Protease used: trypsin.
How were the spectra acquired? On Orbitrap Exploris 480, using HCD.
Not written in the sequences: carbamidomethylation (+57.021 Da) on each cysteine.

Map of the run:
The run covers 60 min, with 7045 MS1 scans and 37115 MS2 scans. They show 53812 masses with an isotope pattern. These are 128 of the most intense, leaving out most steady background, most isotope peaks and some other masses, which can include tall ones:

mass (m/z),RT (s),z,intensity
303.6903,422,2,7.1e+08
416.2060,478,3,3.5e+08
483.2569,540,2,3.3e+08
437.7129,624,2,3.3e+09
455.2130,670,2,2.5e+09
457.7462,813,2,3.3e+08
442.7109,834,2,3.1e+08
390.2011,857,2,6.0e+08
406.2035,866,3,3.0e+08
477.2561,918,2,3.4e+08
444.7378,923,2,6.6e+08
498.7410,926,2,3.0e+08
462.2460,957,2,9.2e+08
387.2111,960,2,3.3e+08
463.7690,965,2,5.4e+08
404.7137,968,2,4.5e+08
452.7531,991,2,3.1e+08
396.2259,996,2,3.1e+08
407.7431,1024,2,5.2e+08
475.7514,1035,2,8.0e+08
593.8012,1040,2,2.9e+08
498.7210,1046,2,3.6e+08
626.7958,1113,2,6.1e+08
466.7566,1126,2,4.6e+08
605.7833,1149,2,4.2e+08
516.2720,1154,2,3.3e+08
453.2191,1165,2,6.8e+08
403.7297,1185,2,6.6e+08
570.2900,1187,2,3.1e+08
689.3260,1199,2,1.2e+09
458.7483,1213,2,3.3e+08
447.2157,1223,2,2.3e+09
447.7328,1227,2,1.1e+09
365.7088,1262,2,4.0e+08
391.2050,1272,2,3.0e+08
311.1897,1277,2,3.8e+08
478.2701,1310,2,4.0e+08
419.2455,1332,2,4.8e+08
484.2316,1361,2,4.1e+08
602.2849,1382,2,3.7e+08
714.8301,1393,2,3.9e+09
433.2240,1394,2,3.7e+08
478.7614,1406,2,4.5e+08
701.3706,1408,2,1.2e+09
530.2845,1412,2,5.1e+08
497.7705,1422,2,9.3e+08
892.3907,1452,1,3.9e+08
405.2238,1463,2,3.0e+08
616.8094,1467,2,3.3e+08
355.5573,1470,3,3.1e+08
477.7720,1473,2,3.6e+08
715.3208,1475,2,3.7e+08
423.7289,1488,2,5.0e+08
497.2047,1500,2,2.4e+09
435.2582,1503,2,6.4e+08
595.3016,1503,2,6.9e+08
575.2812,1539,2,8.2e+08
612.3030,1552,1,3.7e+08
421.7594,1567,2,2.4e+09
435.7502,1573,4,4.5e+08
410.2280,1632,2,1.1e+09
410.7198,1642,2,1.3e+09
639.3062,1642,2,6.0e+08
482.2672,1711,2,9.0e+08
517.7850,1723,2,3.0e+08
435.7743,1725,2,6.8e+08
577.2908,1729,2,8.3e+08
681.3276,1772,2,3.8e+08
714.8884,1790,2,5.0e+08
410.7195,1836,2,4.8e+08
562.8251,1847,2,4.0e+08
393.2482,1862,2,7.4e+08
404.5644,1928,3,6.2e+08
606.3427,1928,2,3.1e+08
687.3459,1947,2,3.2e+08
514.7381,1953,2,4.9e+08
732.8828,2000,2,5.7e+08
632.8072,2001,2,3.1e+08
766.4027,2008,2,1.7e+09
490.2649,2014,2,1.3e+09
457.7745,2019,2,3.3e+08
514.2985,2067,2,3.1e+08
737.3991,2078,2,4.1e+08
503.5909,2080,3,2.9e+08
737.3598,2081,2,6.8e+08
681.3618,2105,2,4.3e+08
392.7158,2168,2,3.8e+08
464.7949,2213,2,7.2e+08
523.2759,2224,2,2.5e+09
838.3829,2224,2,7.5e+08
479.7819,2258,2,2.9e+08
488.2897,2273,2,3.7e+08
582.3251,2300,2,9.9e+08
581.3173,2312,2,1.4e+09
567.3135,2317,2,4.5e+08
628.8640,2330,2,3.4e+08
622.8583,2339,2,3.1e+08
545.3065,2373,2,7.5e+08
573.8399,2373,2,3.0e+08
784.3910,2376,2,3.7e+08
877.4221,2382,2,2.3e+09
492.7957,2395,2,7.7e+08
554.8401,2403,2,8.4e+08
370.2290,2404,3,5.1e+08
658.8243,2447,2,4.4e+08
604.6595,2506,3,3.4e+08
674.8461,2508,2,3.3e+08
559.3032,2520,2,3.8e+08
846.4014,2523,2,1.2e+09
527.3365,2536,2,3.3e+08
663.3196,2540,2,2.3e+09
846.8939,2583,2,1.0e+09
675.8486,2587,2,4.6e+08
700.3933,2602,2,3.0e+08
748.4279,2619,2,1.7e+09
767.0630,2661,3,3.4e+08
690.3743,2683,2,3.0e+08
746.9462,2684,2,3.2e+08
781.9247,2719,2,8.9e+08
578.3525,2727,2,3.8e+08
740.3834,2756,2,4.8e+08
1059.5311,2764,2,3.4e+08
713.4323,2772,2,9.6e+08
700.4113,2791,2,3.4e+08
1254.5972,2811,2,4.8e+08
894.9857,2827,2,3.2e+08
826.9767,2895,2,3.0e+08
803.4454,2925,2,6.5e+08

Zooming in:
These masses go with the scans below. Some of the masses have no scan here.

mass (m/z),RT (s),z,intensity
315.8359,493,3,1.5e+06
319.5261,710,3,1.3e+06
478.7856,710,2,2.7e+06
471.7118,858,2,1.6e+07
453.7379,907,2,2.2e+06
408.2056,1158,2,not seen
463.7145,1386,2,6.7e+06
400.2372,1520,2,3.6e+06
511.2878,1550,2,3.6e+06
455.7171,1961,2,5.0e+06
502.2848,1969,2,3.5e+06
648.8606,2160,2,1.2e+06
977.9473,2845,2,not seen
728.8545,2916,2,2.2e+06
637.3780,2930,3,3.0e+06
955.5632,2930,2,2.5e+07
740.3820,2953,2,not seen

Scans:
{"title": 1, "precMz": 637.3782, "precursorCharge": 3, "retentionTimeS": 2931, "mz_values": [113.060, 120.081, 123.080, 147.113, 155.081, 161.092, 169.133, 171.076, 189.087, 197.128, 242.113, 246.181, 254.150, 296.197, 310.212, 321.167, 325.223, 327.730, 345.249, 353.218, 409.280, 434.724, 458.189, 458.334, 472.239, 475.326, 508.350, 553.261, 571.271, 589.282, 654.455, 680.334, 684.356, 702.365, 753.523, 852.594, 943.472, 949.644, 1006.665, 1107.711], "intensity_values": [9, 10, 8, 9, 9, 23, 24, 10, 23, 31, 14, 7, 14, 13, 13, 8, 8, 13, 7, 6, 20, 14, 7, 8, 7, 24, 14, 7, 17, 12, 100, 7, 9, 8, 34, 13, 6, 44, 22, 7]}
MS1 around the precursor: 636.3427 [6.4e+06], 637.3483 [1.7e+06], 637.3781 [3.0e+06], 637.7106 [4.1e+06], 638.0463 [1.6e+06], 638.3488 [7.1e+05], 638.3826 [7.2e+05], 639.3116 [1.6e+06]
Putative peptide: TSAESILTTGPVVPVIVVK
Probability correct: 0.99
Also possible: none
Peak labels: y6 654.455; y9 949.644; y7 753.523; internal-PV 197.128; internal-PV-CO 169.133; y9++ 475.326; a2 161.092; b2 189.087; y10 1006.665; internal-VPVI 409.280; b6-H2O 571.271; internal-PVIVV 508.350; b3-H2O 242.113; internal-GPV 254.150; internal-PVI 310.212; internal-PVV 296.197; y8 852.594; y6++ 327.730; b6 589.282; b2-H2O 171.076; internal-GP 155.081; y1 147.113; b7-H2O 684.356; b7 702.365; y4 458.334; y11 1107.711; y3 345.249; y2 246.181; b5-H2O 458.189; b10-H2O 943.472; internal-GPVV 353.218

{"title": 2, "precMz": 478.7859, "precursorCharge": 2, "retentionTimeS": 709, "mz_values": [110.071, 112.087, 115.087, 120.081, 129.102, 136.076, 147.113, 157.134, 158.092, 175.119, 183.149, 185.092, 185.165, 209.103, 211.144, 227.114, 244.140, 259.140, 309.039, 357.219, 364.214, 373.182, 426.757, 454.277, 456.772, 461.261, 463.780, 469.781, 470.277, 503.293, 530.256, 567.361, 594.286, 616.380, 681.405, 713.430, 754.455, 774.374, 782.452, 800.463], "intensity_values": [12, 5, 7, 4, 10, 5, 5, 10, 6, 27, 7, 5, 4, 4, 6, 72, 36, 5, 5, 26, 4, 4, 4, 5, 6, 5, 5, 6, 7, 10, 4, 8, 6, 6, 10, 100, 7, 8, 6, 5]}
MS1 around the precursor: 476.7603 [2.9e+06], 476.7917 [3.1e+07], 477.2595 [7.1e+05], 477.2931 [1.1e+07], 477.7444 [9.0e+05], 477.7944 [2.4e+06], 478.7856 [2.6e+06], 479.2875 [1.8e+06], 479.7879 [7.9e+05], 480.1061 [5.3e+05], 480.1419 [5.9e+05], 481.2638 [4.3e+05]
Putative peptide: SRPIINTR
Probability correct: 0.99
Also possible: none
Peak labels: y6 713.430; b2-NH3 227.114; b2 244.140; y1 175.119; y6++ 357.219; b6 681.405; y4 503.293; b5 567.361; a7 754.455; precursor-NH3++ 470.277; internal-PI-CO 183.149; b7 782.452; y5 616.380; precursor-H2O++ 469.781; y1-NH3 158.092; internal-PI 211.144; b4 454.277; immonium R-NH3 112.087; y2-NH3 259.140; y7-NH3++ 426.757; y3-NH3 373.182

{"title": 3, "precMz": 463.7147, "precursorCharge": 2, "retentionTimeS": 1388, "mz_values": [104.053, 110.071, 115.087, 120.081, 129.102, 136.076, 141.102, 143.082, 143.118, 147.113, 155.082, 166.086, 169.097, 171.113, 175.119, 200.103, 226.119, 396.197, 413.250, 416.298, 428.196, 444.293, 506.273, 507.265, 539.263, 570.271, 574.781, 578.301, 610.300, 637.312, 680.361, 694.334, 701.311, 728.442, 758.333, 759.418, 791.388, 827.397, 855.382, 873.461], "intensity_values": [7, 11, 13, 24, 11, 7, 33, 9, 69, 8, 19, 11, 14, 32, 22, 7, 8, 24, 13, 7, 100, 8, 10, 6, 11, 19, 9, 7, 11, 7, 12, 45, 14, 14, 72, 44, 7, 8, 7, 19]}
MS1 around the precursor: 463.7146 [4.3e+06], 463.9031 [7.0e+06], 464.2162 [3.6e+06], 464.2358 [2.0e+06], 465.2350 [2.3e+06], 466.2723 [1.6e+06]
Putative peptide: APGMTM[Oxidation]FR
Probability correct: 0.99
Also possible: none
Peak labels: y7++ 428.196; y6 758.333; y6-CH4SO 694.334; a2 141.102; y7-CH4SO++ 396.197; immonium F 120.081; y1 175.119; internal-PG 155.082; y4 570.271; b2 169.097; y5 701.311; y4-CH4SO 506.273; b3 226.119; immonium M 104.053; y7-CH4SO 791.388; y7 855.382; y5-CH4SO 637.312

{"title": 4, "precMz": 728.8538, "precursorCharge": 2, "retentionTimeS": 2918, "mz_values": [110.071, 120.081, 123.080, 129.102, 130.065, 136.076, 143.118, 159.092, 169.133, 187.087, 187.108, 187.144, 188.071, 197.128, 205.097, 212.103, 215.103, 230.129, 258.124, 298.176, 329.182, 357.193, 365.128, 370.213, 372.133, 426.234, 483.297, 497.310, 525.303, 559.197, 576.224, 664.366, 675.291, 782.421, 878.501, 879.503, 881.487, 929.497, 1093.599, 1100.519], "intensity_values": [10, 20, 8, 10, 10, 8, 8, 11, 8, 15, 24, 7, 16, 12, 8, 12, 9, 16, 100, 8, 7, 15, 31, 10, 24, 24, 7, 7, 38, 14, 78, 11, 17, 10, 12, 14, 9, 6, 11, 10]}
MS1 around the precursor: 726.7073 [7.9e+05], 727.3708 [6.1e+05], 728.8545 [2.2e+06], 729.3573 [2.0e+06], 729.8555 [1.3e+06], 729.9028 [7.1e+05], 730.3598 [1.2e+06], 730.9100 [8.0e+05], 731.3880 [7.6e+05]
Putative peptide: AWVPVTQVPNCW
Probability correct: 0.99
Also possible: none
Peak labels: b2 258.124; y4 576.224; internal-PVTQV 525.303; y2 365.128; internal-PNC 372.133; internal-PVTQ 426.234; y5 675.291; a2 230.129; b3 357.193; y1-H2O 187.087; y4-NH3 559.197; internal-VP 197.128; internal-PN 212.103; immonium W 159.092; y9 1100.519; b7 782.421; b8 881.487; y1 205.097; internal-PVT 298.176; internal-VP-CO 169.133; internal-VTQ 329.182

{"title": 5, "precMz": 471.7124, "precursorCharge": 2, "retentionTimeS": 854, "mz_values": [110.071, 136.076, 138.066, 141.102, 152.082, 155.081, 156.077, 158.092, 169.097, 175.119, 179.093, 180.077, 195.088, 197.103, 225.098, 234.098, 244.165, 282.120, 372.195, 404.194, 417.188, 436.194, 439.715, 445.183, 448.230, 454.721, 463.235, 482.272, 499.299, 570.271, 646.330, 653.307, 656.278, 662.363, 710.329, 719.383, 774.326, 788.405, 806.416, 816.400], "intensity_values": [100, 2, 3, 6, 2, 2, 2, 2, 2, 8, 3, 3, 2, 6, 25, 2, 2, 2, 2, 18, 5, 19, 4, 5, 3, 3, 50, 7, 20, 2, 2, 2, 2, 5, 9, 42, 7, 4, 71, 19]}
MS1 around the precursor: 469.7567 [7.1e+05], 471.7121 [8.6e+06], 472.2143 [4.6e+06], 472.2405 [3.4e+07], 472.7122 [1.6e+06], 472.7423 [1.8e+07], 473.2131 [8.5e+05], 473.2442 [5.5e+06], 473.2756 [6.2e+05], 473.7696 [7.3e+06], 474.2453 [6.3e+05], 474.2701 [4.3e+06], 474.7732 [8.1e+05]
Against scan 3, this peptide measures about 16.00 Da heavier. The peaks in common include scan 3's b2, y1 and y4. Shifted by that mass, divided by the ion's charge: that scan's y6 to 774.326, y7++ to 436.194.
Putative peptide: APGM[Oxidation]TM[Oxidation]FR
Probability correct: 0.90
Also possible: none
Peak labels: y7++ 436.194; y7-CH4SO++ 404.194; y6-CH4SO 710.329; y1 175.119; y6 774.326; a2 141.102; precursor-CH4SO++ 439.715; b2 169.097; y4 570.271; y5-CH4SO 653.307; y1-NH3 158.092

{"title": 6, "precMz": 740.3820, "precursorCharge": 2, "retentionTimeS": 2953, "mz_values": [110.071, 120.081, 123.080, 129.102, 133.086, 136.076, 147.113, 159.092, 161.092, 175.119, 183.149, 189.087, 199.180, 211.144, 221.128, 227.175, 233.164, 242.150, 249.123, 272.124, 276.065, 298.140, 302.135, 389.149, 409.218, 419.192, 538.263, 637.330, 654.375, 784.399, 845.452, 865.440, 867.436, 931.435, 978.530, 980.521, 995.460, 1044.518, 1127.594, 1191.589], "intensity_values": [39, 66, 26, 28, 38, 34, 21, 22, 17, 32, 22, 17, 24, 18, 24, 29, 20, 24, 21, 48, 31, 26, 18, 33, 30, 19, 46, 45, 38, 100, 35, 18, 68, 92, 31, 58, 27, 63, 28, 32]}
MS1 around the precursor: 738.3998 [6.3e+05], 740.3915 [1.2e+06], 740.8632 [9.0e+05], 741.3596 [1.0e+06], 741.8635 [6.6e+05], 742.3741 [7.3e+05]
Putative peptide: DCLLIQLSQFDK
Probability correct: 0.90
Also possible: none
Peak labels: immonium F 120.081; b3 389.149; y8 978.530; b2 276.065; y1-H2O 129.102; y1 147.113; y7 865.440

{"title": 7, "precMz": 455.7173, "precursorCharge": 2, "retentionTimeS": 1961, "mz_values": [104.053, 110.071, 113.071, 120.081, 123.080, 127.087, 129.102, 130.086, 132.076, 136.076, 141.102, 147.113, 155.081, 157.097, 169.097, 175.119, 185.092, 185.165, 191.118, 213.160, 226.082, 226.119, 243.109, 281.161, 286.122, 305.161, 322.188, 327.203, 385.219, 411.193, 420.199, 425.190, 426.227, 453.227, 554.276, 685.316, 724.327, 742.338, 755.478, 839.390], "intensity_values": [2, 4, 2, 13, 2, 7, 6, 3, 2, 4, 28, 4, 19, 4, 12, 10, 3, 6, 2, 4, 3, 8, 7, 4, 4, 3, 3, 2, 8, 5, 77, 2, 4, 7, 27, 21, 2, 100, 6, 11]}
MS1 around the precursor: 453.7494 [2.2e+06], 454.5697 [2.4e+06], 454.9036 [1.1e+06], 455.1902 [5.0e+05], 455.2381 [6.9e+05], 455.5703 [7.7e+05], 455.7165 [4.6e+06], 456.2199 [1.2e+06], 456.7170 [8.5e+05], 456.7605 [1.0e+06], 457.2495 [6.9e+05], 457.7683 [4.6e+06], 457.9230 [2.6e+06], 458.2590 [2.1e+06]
Compared with scan 3, this peptide measures about 15.99 Da lighter. The peaks in common include that scan's b2, b3 and y1. Shifted by that mass, divided by the ion's charge: scan 3's y4 to 554.276, y5 to 685.316, y6 to 742.338, y7 to 839.390, y7++ to 420.199.
Putative peptide: APGMTMFR
Probability correct: 0.99
Also possible: none
Peak labels: y6 742.338; y7++ 420.199; a2 141.102; y4 554.276; y5 685.316; internal-PG 155.081; immonium F 120.081; b2 169.097; y7 839.390; y1 175.119; b3 226.119; internal-PG-CO 127.087; y3 453.227; y7-H2O++ 411.193; internal-PGM 286.122; y2-NH3 305.161; y2 322.188; y6-H2O 724.327; immonium M 104.053

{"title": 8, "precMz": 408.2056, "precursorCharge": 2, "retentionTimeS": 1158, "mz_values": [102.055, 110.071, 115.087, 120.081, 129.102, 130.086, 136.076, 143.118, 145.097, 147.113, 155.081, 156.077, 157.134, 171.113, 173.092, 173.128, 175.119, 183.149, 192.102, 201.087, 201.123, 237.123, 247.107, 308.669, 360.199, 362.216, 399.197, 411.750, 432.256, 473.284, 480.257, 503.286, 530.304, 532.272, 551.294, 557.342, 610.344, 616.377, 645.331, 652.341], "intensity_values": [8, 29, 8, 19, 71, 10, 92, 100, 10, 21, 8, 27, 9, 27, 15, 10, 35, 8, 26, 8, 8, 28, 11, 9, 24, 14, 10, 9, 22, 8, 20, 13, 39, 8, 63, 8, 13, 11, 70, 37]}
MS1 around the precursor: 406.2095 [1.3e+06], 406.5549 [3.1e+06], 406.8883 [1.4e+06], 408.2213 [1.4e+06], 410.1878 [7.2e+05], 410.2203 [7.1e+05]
Putative peptide: YTASFAR
Probability correct: 0.95
Also possible: none
Peak labels: immonium Y 136.076; y5 551.294; y6 652.341; y1 175.119; a2 237.123; y4 480.257; immonium F 120.081; b2-H2O 247.107; precursor-H2O++ 399.197

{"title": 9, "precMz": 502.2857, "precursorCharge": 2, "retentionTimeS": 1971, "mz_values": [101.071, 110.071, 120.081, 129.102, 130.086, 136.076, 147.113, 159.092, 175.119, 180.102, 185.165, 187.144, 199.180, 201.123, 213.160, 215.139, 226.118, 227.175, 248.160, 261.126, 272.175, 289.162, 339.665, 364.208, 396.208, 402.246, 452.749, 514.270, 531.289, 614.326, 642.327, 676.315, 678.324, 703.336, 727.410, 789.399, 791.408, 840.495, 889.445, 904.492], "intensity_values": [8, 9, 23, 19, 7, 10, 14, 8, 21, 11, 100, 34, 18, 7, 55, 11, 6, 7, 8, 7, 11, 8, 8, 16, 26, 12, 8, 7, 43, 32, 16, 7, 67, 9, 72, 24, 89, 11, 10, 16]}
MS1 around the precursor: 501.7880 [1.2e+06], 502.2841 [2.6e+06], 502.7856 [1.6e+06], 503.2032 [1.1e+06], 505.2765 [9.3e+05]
Putative peptide: VLLM[Oxidation]ELNR
Probability correct: 0.99
Also possible: none
Peak labels: a2 185.165; y6 791.408; y6-CH4SO 727.410; y5 678.324; b2 213.160; y4 531.289; y5-CH4SO 614.326; y6++ 396.208; y1 175.119; internal-LL-CO 199.180; y7 904.492; y6-CH4SO++ 364.208; y3 402.246; y7-CH4SO 840.495; y2 289.162; y5++ 339.665; y7++ 452.749; internal-LL 227.175; internal-LM[Oxidation] 261.126

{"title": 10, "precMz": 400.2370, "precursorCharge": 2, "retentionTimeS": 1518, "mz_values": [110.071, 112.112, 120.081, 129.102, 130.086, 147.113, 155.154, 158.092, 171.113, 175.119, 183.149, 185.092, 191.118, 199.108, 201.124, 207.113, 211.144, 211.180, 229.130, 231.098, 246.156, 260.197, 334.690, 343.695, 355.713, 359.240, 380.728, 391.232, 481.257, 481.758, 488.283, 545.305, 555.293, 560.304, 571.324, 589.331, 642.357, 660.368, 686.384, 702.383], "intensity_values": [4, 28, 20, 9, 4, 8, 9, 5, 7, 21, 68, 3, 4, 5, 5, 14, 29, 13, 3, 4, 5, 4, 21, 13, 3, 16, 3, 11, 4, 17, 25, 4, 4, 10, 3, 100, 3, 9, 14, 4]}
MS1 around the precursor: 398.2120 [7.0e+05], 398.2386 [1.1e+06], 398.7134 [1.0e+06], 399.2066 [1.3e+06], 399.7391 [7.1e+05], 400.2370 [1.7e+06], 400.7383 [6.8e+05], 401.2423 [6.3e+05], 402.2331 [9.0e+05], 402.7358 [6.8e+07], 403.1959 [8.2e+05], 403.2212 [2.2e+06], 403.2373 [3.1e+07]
Putative peptide: [Delta:H(2)C(2)]-LATELAR
Probability correct: 0.80
Also possible: none
Peak labels: y5 589.331; a2 183.149; b2 211.144; a1 112.112; y4 488.283; y1 175.119; y3 359.240; precursor-H2O++ 391.232; y6 660.368; y2 246.156; y1-NH3 158.092; internal-TE 231.098; y5-H2O 571.324; y6-H2O 642.357; y2-NH3 229.130

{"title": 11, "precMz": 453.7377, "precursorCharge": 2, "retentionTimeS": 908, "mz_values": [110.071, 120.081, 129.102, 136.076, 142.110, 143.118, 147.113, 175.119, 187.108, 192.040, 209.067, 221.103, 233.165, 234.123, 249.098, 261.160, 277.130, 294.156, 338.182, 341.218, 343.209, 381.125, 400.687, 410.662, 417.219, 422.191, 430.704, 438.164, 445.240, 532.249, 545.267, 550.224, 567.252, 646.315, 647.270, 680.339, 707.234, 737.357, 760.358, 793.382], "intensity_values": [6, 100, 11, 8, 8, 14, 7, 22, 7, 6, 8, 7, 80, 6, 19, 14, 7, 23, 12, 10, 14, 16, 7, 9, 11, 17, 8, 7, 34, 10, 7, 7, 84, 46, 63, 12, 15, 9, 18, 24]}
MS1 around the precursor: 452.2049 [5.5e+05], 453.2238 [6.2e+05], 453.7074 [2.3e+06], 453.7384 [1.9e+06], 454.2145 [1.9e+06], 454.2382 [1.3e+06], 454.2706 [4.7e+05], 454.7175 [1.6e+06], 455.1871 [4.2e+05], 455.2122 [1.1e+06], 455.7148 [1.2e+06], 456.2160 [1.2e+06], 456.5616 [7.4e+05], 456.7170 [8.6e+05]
Putative peptide: LFSNPNSK
Probability correct: 0.99
Also possible: none
Peak labels: immonium F 120.081; a2 233.165; y6 646.315; y4 445.240; y7 793.382; b7 760.358; b2 261.160; y1-H2O 129.102; y1 147.113

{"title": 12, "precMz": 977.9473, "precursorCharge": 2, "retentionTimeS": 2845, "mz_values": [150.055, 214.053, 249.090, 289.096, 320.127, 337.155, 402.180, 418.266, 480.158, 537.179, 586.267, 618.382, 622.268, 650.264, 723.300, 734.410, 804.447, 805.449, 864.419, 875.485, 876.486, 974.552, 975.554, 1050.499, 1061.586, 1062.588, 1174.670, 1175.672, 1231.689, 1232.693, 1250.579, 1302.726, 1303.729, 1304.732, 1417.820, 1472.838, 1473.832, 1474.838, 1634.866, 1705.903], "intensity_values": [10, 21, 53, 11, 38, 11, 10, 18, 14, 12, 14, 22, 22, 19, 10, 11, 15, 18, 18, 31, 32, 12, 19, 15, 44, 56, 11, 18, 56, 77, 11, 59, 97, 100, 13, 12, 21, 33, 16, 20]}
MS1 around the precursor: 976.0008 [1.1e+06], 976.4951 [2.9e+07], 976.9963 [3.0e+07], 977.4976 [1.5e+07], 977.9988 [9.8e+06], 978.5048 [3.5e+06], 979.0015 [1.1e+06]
Putative peptide: WSISETAEWGDYVTGPR selected as M+1
Probability correct: 0.60
Also possible: none
Peak labels: y8 864.419; y9 1050.499; y11 1250.579

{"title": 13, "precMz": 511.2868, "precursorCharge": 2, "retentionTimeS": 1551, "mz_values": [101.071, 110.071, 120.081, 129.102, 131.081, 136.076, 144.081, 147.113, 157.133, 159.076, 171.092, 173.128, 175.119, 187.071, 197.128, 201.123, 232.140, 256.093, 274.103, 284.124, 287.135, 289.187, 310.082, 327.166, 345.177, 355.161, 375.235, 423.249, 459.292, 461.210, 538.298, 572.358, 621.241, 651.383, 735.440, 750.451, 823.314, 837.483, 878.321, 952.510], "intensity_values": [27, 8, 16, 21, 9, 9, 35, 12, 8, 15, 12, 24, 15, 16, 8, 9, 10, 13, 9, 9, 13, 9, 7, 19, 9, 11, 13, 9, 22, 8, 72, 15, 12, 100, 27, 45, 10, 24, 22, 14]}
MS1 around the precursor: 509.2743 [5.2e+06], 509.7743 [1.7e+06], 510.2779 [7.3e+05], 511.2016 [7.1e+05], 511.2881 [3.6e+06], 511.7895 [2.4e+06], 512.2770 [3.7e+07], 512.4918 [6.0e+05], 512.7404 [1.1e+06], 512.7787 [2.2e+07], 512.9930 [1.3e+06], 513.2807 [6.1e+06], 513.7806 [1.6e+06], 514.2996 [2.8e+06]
Putative peptide: TGQYIGLAAK
Probability correct: 0.99
Also possible: none
Peak labels: y7 735.440; immonium Q 101.071; y5 459.292; y1-H2O 129.102; b2 159.076; b3 287.135; y1 147.113; a2 131.081; immonium Y 136.076; y3 289.187; y2-NH3 201.123

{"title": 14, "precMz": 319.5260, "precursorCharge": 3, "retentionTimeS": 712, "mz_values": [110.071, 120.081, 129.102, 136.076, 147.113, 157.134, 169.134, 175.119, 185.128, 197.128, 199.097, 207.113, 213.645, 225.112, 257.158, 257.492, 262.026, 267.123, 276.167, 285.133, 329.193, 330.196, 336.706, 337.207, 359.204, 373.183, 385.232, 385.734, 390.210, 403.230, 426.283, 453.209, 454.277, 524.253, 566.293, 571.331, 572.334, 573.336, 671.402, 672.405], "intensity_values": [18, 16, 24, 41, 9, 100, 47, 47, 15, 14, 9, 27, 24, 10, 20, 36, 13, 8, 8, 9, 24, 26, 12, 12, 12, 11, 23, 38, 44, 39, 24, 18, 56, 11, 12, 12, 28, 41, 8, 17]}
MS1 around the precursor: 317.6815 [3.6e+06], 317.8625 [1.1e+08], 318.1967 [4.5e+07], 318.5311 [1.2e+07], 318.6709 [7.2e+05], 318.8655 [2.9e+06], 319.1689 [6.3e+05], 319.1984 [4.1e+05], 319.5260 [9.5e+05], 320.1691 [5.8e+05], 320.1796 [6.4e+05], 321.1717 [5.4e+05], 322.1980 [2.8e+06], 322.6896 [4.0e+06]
Putative peptide: SRPIINTR
Probability correct: 0.98
Also possible: none
Peak labels: b4 454.277; y1 175.119; y3 390.210; a4 426.283; y3-NH3 373.183; y2 276.167

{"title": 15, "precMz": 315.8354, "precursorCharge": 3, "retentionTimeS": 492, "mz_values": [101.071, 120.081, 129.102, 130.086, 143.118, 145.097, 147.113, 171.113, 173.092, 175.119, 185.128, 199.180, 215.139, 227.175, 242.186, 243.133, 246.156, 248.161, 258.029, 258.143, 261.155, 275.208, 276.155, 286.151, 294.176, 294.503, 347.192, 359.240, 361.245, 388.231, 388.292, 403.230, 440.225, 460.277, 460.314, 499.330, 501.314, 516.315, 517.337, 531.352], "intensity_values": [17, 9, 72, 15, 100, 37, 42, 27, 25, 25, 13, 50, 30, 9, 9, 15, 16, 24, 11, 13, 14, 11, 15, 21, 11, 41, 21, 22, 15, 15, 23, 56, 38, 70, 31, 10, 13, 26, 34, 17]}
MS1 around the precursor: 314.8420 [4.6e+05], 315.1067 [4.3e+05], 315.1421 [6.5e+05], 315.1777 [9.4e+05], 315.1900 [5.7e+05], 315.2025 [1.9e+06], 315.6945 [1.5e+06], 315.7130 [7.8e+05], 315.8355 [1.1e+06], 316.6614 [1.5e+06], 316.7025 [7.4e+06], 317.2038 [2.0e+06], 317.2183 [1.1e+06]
Putative peptide: REPGM[Oxidation]LAR
Probability correct: 0.90
Also possible: none
Peak labels: precursor-CH4SO+++ 294.503; b4 440.225; y1 175.119; y3 359.240; b2 286.151; y2 246.156

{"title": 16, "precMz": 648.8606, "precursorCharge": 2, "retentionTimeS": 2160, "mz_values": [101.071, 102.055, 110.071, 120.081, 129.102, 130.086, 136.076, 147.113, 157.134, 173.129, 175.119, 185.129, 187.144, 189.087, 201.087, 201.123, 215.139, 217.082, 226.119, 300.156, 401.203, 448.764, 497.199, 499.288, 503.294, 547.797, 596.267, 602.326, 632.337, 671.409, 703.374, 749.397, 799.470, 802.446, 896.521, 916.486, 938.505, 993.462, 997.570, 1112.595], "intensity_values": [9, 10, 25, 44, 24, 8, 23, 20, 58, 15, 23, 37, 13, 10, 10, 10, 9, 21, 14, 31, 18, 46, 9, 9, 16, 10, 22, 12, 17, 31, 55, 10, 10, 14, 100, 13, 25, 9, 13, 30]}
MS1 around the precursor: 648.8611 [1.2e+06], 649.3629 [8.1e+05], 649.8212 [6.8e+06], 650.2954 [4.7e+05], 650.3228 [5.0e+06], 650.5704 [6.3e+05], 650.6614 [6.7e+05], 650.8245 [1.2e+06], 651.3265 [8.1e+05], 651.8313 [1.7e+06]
Putative peptide: ALDTPQGPSLGLK
Probability correct: 0.99
Also possible: none
Peak labels: y9 896.521; a2 157.134; y9++ 448.764; b2 185.129; y7 671.409; b3 300.156; y11 1112.595; y1-H2O 129.102; internal-DT 217.082; y1 147.113; b4 401.203; internal-SL-CO 173.129; internal-PQ 226.119; y10 997.570; y8 799.470; internal-DT-CO 189.087; y11-H2O++ 547.797; internal-SL 201.123; immonium Q 101.071; y10++ 499.288; y1-NH3 130.086

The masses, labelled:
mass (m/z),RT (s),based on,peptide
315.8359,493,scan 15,REPGM[Oxidation]LAR
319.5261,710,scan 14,SRPIINTR
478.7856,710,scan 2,SRPIINTR
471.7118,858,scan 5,APGM[Oxidation]TM[Oxidation]FR
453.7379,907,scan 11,LFSNPNSK
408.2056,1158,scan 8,YTASFAR
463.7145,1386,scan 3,APGMTM[Oxidation]FR
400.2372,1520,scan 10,[Delta:H(2)C(2)]-LATELAR (uncertain)
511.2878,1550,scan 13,TGQYIGLAAK
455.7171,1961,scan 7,APGMTMFR
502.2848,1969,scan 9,VLLM[Oxidation]ELNR
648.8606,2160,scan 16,ALDTPQGPSLGLK
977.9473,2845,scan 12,WSISETAEWGDYVTGPR selected as M+1 (uncertain)
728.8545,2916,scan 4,AWVPVTQVPNCW
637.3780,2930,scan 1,TSAESILTTGPVVPVIVVK
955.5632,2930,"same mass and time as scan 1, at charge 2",TSAESILTTGPVVPVIVVK
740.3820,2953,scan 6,DCLLIQLSQFDK